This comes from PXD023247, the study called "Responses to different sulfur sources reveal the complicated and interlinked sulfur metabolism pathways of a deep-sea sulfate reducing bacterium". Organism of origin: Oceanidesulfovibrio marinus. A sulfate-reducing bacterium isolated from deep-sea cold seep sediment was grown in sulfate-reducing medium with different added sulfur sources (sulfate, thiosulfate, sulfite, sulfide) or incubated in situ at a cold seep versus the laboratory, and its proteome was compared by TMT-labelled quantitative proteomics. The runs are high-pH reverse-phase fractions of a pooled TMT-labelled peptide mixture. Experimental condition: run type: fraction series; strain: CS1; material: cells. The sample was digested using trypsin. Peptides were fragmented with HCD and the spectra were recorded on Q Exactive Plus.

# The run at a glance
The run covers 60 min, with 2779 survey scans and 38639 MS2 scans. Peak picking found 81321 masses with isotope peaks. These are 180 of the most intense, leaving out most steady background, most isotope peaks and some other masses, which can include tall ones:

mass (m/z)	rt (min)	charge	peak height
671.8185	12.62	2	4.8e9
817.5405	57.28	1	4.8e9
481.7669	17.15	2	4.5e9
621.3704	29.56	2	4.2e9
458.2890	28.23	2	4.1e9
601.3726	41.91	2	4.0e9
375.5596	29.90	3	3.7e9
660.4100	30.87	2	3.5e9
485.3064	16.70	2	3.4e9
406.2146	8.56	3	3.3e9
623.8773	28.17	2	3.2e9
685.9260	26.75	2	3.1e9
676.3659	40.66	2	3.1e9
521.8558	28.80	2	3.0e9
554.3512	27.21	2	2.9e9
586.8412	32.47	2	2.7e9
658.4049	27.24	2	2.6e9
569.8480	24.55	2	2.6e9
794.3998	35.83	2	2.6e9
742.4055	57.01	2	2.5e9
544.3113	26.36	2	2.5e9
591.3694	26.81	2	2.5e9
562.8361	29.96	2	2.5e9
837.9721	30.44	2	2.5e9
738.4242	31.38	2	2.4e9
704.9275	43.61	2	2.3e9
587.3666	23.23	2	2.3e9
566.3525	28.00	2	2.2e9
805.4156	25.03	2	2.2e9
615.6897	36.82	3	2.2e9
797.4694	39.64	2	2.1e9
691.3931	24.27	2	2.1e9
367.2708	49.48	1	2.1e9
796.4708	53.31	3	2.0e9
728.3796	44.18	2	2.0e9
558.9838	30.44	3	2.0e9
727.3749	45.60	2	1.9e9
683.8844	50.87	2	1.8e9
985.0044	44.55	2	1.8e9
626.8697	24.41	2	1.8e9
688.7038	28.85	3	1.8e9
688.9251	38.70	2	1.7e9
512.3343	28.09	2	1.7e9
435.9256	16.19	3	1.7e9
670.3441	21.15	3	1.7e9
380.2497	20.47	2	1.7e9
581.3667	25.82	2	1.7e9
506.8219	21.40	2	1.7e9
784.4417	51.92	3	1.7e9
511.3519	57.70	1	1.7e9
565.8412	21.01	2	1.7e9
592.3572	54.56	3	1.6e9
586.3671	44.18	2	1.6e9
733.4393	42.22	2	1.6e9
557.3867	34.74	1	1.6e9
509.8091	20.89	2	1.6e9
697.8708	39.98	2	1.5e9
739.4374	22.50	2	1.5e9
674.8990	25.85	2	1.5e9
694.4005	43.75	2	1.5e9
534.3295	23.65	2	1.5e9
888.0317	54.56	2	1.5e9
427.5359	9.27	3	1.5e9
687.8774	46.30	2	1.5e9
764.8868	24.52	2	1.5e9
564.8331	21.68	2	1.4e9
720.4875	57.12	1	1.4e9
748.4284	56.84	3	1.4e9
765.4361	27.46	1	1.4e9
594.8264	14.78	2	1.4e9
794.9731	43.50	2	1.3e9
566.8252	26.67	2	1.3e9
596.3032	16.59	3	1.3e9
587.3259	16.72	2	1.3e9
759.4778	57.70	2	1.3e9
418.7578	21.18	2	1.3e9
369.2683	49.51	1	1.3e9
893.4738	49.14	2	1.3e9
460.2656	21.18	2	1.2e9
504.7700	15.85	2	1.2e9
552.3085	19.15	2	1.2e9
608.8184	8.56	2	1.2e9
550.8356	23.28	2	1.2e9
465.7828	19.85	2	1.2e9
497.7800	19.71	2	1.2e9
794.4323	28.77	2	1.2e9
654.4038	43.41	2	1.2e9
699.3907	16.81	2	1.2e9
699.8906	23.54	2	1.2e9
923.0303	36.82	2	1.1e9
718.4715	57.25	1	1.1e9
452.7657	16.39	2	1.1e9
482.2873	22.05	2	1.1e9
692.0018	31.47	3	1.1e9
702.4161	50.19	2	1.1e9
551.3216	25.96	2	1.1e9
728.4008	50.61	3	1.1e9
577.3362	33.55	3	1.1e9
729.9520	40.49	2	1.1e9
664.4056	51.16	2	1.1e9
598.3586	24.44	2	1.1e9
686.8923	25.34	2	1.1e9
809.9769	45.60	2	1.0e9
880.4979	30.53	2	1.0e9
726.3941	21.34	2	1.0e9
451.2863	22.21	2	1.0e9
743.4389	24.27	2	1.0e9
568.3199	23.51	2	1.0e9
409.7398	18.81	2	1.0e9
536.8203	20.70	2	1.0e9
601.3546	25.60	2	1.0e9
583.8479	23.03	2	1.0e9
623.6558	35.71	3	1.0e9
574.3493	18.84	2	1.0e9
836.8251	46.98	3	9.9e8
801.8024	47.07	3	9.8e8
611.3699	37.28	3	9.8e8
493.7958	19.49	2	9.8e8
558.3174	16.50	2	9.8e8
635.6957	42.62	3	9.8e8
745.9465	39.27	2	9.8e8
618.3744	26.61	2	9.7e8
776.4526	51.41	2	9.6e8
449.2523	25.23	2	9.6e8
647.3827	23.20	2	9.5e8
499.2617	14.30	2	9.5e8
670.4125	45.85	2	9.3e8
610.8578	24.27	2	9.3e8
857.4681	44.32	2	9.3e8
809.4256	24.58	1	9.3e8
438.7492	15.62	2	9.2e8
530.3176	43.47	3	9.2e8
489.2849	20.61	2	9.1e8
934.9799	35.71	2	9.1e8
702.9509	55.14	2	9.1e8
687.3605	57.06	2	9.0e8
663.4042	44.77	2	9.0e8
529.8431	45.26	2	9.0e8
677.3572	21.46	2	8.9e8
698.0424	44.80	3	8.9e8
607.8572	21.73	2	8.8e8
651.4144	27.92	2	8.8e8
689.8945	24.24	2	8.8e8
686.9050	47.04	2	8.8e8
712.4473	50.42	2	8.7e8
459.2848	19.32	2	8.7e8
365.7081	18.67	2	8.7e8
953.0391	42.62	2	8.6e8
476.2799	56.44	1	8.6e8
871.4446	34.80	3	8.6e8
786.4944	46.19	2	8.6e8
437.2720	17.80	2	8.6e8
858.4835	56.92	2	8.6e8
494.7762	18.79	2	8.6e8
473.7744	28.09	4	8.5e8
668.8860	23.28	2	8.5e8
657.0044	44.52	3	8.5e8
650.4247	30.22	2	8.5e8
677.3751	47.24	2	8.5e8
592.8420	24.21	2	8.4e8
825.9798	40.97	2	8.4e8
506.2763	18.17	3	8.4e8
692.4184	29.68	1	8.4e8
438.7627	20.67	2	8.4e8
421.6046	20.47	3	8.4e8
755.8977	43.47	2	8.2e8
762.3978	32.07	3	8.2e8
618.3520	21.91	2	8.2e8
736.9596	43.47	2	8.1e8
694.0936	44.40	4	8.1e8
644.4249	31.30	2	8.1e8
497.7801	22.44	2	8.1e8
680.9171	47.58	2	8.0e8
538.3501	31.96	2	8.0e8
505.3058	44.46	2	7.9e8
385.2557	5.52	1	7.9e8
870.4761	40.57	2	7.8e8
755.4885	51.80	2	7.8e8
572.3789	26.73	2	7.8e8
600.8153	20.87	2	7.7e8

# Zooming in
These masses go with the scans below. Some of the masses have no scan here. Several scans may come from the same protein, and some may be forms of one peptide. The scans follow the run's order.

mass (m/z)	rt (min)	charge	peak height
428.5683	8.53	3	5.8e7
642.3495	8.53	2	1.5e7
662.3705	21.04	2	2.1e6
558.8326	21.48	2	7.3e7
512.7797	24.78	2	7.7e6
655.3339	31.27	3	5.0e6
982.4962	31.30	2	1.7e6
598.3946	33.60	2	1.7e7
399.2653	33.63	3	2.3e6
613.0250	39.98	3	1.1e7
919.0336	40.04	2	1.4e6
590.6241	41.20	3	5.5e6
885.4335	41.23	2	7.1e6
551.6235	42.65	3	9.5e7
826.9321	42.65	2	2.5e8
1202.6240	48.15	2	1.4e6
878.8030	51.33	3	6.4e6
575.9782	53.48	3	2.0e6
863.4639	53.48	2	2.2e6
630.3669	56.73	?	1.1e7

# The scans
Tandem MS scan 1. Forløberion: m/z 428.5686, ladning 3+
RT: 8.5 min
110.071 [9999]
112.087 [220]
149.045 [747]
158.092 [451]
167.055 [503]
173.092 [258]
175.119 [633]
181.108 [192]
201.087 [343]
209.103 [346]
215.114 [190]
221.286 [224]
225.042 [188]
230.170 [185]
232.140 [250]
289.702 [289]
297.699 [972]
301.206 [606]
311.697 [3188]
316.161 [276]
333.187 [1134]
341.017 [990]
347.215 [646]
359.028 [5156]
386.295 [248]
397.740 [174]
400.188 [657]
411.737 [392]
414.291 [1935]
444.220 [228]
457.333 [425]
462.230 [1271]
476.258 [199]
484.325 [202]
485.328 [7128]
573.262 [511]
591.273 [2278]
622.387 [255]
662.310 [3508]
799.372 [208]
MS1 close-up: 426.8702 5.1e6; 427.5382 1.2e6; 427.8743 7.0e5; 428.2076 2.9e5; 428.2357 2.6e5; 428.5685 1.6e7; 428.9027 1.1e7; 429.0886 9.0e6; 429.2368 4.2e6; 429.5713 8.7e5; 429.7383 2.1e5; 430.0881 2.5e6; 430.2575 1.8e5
Proposed peptide: [TMT6plex]-AIAHAEETGR (firm)
Annotated peaks:
175.119  y1
232.140  y2
333.187  y3
462.230  y4
591.273  y5
662.310  y6
799.372  y7
400.188  y7^2+
301.206  b1
414.291  b2
485.328  b3
622.387  b4
311.697  b4^2+
347.215  b5^2+
411.737  b6^2+
476.258  b7^2+
158.092  y1-NH3
215.114  y2-NH3
316.161  y3-NH3
444.220  y4-H2O
573.262  y5-H2O
386.295  a2
457.333  a3
173.092  internal-AE-CO
181.108  internal-AH-CO
201.087  internal-AE
209.103  internal-AH
110.071  imm(H)
112.087  imm(R-NH3)
230.170  whole tag

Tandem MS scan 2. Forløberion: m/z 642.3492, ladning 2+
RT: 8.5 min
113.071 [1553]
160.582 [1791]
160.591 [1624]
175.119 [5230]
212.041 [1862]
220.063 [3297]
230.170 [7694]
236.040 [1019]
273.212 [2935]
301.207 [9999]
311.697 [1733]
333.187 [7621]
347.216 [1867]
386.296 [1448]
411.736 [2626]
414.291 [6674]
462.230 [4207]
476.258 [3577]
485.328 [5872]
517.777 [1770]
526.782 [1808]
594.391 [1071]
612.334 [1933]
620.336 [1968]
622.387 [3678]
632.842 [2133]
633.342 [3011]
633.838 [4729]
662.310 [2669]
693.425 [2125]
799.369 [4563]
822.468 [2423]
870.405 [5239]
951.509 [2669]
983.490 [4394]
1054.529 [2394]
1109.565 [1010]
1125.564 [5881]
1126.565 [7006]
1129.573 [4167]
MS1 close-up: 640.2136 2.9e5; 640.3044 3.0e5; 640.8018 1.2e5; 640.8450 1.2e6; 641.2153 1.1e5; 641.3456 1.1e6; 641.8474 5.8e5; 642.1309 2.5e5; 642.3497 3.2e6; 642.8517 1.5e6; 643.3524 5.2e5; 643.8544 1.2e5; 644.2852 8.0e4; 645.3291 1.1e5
Same neutral mass as scan 1, in a different charge state and at about the same time. The peaks in common include scan 1's b5^2+, b6^2+, b7^2+, y1, y3, y4, y6 and y7.
Proposed peptide: [TMT6plex]-AIAHAEETGR (firm)
Annotated peaks:
175.119  y1
333.187  y3
462.230  y4
662.310  y6
799.369  y7
870.405  y8
983.490  y9
301.207  b1
414.291  b2
485.328  b3
622.387  b4
693.425  b5
347.216  b5^2+
822.468  b6
411.736  b6^2+
951.509  b7
476.258  b7^2+
526.782  b8^2+
517.777  b8-H2O^2+
273.212  a1
386.296  a2
594.391  a4
633.342  prec-H2O^2+
633.838  prec-NH3^2+
230.170  whole tag

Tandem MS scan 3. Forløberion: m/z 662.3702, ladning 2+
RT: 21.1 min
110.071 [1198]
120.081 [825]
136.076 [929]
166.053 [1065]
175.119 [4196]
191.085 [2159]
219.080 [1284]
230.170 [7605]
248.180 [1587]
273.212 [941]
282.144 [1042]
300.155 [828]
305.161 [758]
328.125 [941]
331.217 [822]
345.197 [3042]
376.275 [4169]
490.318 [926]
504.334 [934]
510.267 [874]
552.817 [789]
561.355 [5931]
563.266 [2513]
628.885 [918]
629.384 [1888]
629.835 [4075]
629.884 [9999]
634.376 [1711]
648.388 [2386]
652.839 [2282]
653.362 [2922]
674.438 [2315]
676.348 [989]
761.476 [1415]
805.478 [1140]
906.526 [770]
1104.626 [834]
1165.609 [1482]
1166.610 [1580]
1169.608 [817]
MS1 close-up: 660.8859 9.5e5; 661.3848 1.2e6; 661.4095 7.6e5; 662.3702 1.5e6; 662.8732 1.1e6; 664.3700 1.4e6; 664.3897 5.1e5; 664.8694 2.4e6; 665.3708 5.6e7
Proposed peptide: [TMT6plex]-DW[Dioxidation]ISANK[TMT6plex] (good)
Annotated peaks:
376.275  y1
490.318  y2
561.355  y3
648.388  y4
761.476  y5
345.197  b1
563.266  b2
676.348  b3
653.362  prec-H2O^2+
230.170  whole tag

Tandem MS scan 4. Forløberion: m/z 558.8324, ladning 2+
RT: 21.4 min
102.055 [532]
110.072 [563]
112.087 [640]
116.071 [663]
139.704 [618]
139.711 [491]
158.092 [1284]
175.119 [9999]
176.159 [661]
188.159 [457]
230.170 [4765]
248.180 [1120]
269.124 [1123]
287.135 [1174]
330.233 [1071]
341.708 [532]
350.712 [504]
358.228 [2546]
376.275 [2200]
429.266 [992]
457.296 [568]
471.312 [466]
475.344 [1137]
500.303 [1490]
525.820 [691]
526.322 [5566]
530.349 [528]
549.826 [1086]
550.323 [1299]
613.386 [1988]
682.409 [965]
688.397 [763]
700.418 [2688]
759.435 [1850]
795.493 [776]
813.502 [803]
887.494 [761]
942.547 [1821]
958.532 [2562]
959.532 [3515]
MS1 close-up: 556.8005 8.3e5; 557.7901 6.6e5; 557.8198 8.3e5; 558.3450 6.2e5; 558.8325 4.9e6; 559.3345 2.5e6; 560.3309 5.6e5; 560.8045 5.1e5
Proposed peptide: [TMT6plex]-QAALSIER (firm)
Annotated peaks:
175.119  y1
688.397  y6
759.435  y7
358.228  b1
429.266  b2
500.303  b3
613.386  b4
700.418  b5
813.502  b6
942.547  b7
158.092  y1-NH3
287.135  y2-NH3
682.409  b5-H2O
795.493  b6-H2O
330.233  a1
549.826  prec-H2O^2+
550.323  prec-NH3^2+
102.055  imm(E)
112.087  imm(R-NH3)
230.170  whole tag

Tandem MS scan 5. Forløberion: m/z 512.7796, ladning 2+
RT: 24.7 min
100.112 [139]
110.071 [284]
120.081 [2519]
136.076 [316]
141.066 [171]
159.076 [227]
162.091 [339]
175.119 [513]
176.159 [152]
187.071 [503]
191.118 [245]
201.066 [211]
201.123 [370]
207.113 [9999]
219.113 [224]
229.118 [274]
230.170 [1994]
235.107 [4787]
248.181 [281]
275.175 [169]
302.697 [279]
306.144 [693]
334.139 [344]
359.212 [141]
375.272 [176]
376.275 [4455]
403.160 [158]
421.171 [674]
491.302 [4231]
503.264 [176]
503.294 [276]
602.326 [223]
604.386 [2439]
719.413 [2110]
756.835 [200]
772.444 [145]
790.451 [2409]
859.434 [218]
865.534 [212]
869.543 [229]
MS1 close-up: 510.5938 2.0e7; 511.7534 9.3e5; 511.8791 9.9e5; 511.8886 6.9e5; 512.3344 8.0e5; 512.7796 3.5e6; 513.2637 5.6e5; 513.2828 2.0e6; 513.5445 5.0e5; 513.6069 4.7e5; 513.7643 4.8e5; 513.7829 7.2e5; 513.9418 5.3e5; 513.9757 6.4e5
Proposed peptide: SFADLDK[TMT6plex] (firm)
Annotated peaks:
376.275  y1
491.302  y2
604.386  y3
719.413  y4
790.451  y5
235.107  b2
306.144  b3
421.171  b4
772.444  y5-H2O
403.160  b4-H2O
207.113  a2
159.076  internal-AD-CO
187.071  internal-AD
191.118  internal-FA-CO
201.123  internal-DL-CO
219.113  internal-FA
229.118  internal-DL
334.139  internal-FAD
120.081  imm(F)
230.170  whole tag

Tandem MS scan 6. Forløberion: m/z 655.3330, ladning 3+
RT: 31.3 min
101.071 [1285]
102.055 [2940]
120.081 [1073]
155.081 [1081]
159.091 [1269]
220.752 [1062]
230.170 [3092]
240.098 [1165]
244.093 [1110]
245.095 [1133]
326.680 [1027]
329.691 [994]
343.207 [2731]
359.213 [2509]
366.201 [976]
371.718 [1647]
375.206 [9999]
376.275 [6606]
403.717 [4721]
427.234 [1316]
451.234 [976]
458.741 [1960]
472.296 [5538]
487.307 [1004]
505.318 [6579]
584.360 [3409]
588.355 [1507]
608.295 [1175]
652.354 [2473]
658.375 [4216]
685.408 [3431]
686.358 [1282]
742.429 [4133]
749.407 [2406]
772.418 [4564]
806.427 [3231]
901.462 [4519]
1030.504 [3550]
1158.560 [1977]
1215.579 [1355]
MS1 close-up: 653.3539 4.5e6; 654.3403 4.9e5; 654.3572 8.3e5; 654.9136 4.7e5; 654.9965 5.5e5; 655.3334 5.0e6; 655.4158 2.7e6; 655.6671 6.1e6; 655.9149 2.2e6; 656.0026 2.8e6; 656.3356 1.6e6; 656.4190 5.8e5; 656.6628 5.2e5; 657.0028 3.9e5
Proposed peptide: [TMT6plex]-ELWNEEQGPM[Oxidation]EK[TMT6plex] (firm)
Annotated peaks:
376.275  y1
505.318  y2
652.354  y3
326.680  y3^2+
749.407  y4
375.206  y4^2+
806.427  y5
403.717  y5^2+
359.213  b1
472.296  b2
658.375  b3
772.418  b4
901.462  b5
1030.504  b6
1158.560  b7
1215.579  b8
487.307  y2-H2O
588.355  y3-CH4SO
685.408  y4-CH4SO
343.207  y4-CH4SO^2+
366.201  y4-H2O^2+
742.429  y5-CH4SO
371.718  y5-CH4SO^2+
458.741  y6-H2O^2+
155.081  internal-GP
244.093  internal-NE
245.095  internal-PM[Oxidation]
101.071  imm(Q)
102.055  imm(E)
159.091  imm(W)
230.170  whole tag

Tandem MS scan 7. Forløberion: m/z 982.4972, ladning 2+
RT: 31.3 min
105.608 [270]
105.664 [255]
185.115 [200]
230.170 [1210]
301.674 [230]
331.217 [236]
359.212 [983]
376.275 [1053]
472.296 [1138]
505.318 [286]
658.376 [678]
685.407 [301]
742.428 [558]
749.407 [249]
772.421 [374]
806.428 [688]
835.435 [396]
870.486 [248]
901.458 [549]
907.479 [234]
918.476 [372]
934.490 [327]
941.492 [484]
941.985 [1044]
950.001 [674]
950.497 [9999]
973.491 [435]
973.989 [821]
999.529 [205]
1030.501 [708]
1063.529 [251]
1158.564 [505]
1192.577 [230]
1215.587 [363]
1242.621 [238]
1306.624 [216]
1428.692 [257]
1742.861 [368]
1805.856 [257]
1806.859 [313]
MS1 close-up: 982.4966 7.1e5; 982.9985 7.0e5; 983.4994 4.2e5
The same neutral mass as scan 6, in a different charge state and at about the same time. Shared peaks include scan 6's b5, b6, b7, b8, y1, y2, y4 and y5.
Proposed peptide: [TMT6plex]-ELWNEEQGPM[Oxidation]EK[TMT6plex] (firm)
Annotated peaks:
376.275  y1
505.318  y2
749.407  y4
806.428  y5
934.490  y6
1063.529  y7
1192.577  y8
1306.624  y9
359.212  b1
472.296  b2
658.376  b3
772.421  b4
901.458  b5
1030.501  b6
1158.564  b7
1215.587  b8
685.407  y4-CH4SO
742.428  y5-CH4SO
870.486  y6-CH4SO
999.529  y7-CH4SO
1242.621  y9-CH4SO
1428.692  y10-CH4SO
331.217  a1
950.497  prec-CH4SO^2+
973.491  prec-H2O^2+
973.989  prec-NH3^2+
230.170  whole tag

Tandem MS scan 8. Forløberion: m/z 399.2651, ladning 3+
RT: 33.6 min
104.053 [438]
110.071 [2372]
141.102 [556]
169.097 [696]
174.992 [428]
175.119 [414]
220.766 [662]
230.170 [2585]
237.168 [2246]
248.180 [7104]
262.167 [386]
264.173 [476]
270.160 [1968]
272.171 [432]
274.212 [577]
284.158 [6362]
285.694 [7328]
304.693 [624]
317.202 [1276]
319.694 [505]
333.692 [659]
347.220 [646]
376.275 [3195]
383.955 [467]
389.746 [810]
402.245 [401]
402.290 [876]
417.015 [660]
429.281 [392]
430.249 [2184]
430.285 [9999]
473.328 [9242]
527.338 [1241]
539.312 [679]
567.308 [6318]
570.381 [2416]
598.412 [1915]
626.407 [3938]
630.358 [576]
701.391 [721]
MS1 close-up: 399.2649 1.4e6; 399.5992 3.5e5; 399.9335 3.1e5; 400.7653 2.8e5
Proposed peptide: [TMT6plex]-SLPVPPK[TMT6plex] (firm)
Annotated peaks:
376.275  y1
473.328  y2
237.168  y2^2+
570.381  y3
285.694  y3^2+
317.202  b1
430.285  b2
527.338  b3
626.407  b4
402.290  a2
598.412  a4
230.170  whole tag

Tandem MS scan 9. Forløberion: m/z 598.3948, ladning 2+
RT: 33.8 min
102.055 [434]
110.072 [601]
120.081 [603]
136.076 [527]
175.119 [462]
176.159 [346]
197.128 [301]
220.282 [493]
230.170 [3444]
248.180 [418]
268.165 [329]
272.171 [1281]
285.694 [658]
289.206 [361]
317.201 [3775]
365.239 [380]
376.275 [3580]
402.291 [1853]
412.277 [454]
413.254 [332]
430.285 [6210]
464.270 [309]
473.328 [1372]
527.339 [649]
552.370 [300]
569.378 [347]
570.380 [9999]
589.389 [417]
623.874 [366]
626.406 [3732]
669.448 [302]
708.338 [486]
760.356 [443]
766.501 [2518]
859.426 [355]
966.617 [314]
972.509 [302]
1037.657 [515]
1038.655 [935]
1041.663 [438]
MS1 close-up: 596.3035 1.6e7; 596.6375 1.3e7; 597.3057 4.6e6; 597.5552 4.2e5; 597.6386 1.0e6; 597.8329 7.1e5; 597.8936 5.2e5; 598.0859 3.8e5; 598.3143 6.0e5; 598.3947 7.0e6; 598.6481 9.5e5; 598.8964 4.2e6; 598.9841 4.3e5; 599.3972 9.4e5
Same neutral mass as scan 8, in a different charge state and at about the same time. Recurring here: scan 8's b1, b2, b3, b4, y1, y2 and y3.
Proposed peptide: [TMT6plex]-SLPVPPK[TMT6plex] (firm)
Annotated peaks:
376.275  y1
473.328  y2
570.380  y3
669.448  y4
766.501  y5
317.201  b1
430.285  b2
527.339  b3
626.406  b4
552.370  y3-H2O
412.277  b2-H2O
289.206  a1
402.291  a2
589.389  prec-H2O^2+
197.128  internal-PV
230.170  whole tag

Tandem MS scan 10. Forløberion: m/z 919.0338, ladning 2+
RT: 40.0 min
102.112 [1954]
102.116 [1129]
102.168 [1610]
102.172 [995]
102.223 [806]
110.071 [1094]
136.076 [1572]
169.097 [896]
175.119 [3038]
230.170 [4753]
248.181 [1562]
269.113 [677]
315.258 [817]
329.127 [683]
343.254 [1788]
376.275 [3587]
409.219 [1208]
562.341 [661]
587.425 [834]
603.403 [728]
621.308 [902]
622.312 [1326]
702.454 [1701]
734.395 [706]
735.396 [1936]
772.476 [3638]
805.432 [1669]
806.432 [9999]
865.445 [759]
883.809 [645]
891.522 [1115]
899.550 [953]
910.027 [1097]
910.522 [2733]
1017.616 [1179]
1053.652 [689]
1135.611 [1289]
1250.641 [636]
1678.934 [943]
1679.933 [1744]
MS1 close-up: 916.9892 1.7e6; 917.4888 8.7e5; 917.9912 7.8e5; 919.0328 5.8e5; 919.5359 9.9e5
Proposed peptide: [TMT6plex]-K[TMT6plex]DVLANVTESFR (good)
Annotated peaks:
175.119  y1
409.219  y3
1135.611  y10
1250.641  y11
587.425  b1
702.454  b2
910.027  prec-H2O^2+
910.522  prec-NH3^2+
230.170  whole tag

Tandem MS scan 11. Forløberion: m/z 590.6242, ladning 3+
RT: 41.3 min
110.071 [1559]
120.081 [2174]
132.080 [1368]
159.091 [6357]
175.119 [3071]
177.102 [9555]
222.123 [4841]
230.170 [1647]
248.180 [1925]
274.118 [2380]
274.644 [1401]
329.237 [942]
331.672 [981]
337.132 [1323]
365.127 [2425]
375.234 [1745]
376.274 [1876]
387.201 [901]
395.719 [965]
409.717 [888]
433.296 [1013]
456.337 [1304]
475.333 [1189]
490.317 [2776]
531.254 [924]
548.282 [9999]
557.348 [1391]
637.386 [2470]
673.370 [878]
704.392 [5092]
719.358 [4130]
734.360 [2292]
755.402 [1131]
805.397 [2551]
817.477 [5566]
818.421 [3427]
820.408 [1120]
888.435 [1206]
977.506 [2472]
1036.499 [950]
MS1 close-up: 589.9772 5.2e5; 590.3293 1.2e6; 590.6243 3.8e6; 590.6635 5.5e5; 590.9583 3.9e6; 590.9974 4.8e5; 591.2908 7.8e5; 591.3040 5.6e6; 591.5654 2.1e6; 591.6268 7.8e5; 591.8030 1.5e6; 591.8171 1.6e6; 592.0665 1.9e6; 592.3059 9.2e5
Proposed peptide: [TMT6plex]-VM[Oxidation]EGGVM[Oxidation]AWPFER (firm)
Annotated peaks:
175.119  y1
548.282  y4
274.644  y4^2+
734.360  y5
805.397  y6
329.237  b1
719.358  b5
818.421  b6
1036.499  b8
531.254  y4-NH3
888.435  y7-CH4SO
120.081  imm(F)
159.091  imm(W)
230.170  whole tag
Probably mixed in: [TMT6plex]-DAISGM[Oxidation]VGGVFGGK[TMT6plex]/3 at m/z 590.33, with y1 376.274, y2 433.296, y3 490.317, y4 637.386, b5 673.370, b6 820.408

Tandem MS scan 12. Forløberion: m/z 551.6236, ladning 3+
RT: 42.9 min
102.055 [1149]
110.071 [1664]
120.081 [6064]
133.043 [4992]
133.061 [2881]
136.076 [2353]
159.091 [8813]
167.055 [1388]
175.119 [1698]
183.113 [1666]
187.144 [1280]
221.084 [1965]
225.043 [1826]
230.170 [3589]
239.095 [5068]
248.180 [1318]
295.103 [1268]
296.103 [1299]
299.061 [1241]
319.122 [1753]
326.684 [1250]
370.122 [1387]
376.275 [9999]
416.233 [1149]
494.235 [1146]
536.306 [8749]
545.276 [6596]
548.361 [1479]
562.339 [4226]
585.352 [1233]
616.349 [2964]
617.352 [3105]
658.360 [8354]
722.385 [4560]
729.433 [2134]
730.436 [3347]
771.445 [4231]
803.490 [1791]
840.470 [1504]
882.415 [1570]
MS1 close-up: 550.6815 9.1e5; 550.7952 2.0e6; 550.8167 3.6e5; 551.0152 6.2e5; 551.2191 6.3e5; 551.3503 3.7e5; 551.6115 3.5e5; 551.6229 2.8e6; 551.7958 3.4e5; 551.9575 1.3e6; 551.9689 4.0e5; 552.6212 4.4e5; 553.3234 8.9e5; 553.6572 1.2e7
Proposed peptide: [TMT6plex]-DAEILC[Carbamidomethyl]WC[Carbamidomethyl]K[TMT6plex] (firm)
Annotated peaks:
376.275  y1
536.306  y2
722.385  y3
882.415  y4
416.233  b2
545.276  b3
658.360  b4
771.445  b5
102.055  imm(E)
133.043  imm(C(cam))
159.091  imm(W)
230.170  whole tag

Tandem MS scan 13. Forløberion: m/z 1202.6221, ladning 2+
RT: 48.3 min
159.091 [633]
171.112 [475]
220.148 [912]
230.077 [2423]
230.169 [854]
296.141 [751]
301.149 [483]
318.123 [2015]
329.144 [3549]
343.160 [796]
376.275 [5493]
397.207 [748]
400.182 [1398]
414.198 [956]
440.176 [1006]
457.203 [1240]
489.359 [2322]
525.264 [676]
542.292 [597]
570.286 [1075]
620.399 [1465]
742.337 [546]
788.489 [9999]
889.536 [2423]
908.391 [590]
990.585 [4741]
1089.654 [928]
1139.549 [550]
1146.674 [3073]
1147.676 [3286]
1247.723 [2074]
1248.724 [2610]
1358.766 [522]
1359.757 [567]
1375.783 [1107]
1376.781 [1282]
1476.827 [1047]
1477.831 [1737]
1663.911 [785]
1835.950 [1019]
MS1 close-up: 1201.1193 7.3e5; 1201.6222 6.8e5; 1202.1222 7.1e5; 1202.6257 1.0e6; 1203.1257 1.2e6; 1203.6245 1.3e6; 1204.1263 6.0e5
Proposed peptide: NDVAGLGDWTQTGVTTPAMLK[TMT6plex] (firm)
Annotated peaks:
376.275  y1
489.359  y2
620.399  y3
788.489  y5
889.536  y6
990.585  y7
1089.654  y8
1146.674  y9
1247.723  y10
1375.783  y11
1476.827  y12
230.077  b2
329.144  b3
400.182  b4
457.203  b5
570.286  b6
742.337  b8
440.176  b5-NH3
301.149  a3
542.292  a6
171.112  internal-VA
343.160  internal-DVAG
159.091  imm(W)
230.169  whole tag
1147.676  y9 isotope
1248.724  y10 isotope
1376.781  y11 isotope
1477.831  y12 isotope

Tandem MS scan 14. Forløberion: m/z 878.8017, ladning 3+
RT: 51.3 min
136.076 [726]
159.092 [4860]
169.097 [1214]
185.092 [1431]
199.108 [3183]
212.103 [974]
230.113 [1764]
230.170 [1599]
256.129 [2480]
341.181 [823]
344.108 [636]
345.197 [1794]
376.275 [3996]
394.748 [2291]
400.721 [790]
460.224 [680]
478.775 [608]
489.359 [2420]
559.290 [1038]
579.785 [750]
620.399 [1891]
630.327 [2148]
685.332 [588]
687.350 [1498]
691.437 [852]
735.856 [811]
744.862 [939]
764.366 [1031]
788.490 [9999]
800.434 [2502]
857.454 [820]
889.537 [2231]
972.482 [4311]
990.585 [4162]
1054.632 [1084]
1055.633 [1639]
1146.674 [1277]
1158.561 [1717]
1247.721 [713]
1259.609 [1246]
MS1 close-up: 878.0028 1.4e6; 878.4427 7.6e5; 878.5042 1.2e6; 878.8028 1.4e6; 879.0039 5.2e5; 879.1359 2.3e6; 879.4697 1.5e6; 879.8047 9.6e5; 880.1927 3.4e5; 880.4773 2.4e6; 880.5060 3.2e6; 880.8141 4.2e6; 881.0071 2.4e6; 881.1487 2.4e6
Compared with scan 13, the neutral mass is about 230.15 Da heavier. Recurring here: scan 13's y1, y2, y3, y5, y6, y7, y9 and y10. Shifted by that mass: that scan's b2 to 460.224, b3 to 559.290, b4 to 630.327, b5 to 687.350, b6 to 800.434.
Proposed peptide: [TMT6plex]-N[Deamidated]DVAGLGDWTQTGVTTPAMLK[TMT6plex] (firm)
Annotated peaks:
376.275  y1
489.359  y2
620.399  y3
691.437  y4
788.490  y5
394.748  y5^2+
889.537  y6
990.585  y7
1146.674  y9
1247.721  y10
345.197  b1
460.224  b2
559.290  b3
630.327  b4
687.350  b5
800.434  b6
857.454  b7
972.482  b8
1158.561  b9
1259.609  b10
169.097  internal-PA
199.108  internal-TP
212.103  internal-TQ-H2O
230.113  internal-TQ
159.092  imm(W)
230.170  whole tag

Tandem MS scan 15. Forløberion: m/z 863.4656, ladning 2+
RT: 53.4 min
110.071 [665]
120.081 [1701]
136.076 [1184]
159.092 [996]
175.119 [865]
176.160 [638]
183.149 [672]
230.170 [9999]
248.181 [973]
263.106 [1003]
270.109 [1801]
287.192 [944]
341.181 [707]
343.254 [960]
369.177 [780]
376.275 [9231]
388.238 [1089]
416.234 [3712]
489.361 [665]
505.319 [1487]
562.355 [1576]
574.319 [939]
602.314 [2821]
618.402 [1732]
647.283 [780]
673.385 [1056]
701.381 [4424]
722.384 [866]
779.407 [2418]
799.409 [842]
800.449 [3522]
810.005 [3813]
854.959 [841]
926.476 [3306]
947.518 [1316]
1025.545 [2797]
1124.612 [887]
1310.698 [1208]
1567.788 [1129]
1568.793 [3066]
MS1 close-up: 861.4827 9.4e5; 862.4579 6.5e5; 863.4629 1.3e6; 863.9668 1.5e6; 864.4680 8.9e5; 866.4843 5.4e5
Proposed peptide: [TMT6plex]-GEWVVFGC[Carbamidomethyl]WK[TMT6plex] (firm)
Annotated peaks:
376.275  y1
562.355  y2
722.384  y3
779.407  y4
926.476  y5
1025.545  y6
1124.612  y7
1310.698  y8
287.192  b1
416.234  b2
602.314  b3
701.381  b4
800.449  b5
947.518  b6
388.238  a2
574.319  a3
673.385  a4
120.081  imm(F)
159.092  imm(W)
230.170  whole tag

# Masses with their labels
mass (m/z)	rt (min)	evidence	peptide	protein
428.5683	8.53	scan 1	[TMT6plex]-AIAHAEETGR	4Fe-4S dicluster domain-containing protein (A0ABX6NG82)
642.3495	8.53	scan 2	[TMT6plex]-AIAHAEETGR	4Fe-4S dicluster domain-containing protein (A0ABX6NG82)
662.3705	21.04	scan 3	[TMT6plex]-DW[Dioxidation]ISANK[TMT6plex]	Glycine/betaine ABC transporter substrate-binding protein (A0ABX6NI35)
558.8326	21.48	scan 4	[TMT6plex]-QAALSIER	4Fe-4S dicluster domain-containing protein (A0ABX6NG82)
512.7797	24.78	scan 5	SFADLDK[TMT6plex]	Glycine/betaine ABC transporter substrate-binding protein (A0ABX6NI35)
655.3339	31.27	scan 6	[TMT6plex]-ELWNEEQGPM[Oxidation]EK[TMT6plex]	4Fe-4S dicluster domain-containing protein (A0ABX6NG82)
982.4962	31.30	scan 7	[TMT6plex]-ELWNEEQGPM[Oxidation]EK[TMT6plex]	4Fe-4S dicluster domain-containing protein (A0ABX6NG82)
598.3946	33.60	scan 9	[TMT6plex]-SLPVPPK[TMT6plex]	4Fe-4S dicluster domain-containing protein (A0ABX6NG82)
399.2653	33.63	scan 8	[TMT6plex]-SLPVPPK[TMT6plex]	4Fe-4S dicluster domain-containing protein (A0ABX6NG82)
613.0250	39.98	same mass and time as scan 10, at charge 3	[TMT6plex]-K[TMT6plex]DVLANVTESFR	4Fe-4S dicluster domain-containing protein (A0ABX6NG82)
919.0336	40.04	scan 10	[TMT6plex]-K[TMT6plex]DVLANVTESFR	4Fe-4S dicluster domain-containing protein (A0ABX6NG82)
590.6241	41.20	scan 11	[TMT6plex]-VM[Oxidation]EGGVM[Oxidation]AWPFER	Pyridine nucleotide-disulfide oxidoreductase (A0ABX6NCM5)
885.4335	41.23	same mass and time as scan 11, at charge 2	[TMT6plex]-VM[Oxidation]EGGVM[Oxidation]AWPFER	Pyridine nucleotide-disulfide oxidoreductase (A0ABX6NCM5)
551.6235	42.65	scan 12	[TMT6plex]-DAEILC[Carbamidomethyl]WC[Carbamidomethyl]K[TMT6plex]	Pyridine nucleotide-disulfide oxidoreductase (A0ABX6NCM5)
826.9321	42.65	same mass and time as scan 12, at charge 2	[TMT6plex]-DAEILC[Carbamidomethyl]WC[Carbamidomethyl]K[TMT6plex]	Pyridine nucleotide-disulfide oxidoreductase (A0ABX6NCM5)
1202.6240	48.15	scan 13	NDVAGLGDWTQTGVTTPAMLK[TMT6plex]	Glycine/betaine ABC transporter substrate-binding protein (A0ABX6NI35)
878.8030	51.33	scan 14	[TMT6plex]-N[Deamidated]DVAGLGDWTQTGVTTPAMLK[TMT6plex]	Glycine/betaine ABC transporter substrate-binding protein (A0ABX6NI35)
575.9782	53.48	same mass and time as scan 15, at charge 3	[TMT6plex]-GEWVVFGC[Carbamidomethyl]WK[TMT6plex]	Glycine/betaine ABC transporter substrate-binding protein (A0ABX6NI35)
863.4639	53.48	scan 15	[TMT6plex]-GEWVVFGC[Carbamidomethyl]WK[TMT6plex]	Glycine/betaine ABC transporter substrate-binding protein (A0ABX6NI35)
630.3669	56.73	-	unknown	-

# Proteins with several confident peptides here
- Scans 1, 2, 4, 6, 7, 8, 9 and 10: 5 peptides of 4Fe-4S dicluster domain-containing protein (E8L03_11885, A0ABX6NG82). These scans cover residues 103-109, 254-261, 479-490, 679-690 and 719-728 of its 778 residues.
- Scans 3, 5, 13, 14 and 15: 4 peptides of Glycine/betaine ABC transporter substrate-binding protein (E8L03_12620, A0ABX6NI35). These scans cover residues 125-131, 159-179, 188-197 and 274-280 of its 306 residues.
- Scans 11 and 12: 2 peptides of Pyridine nucleotide-disulfide oxidoreductase (E8L03_03750, A0ABX6NCM5). These scans cover residues 520-528 and 550-562 of its 564 residues.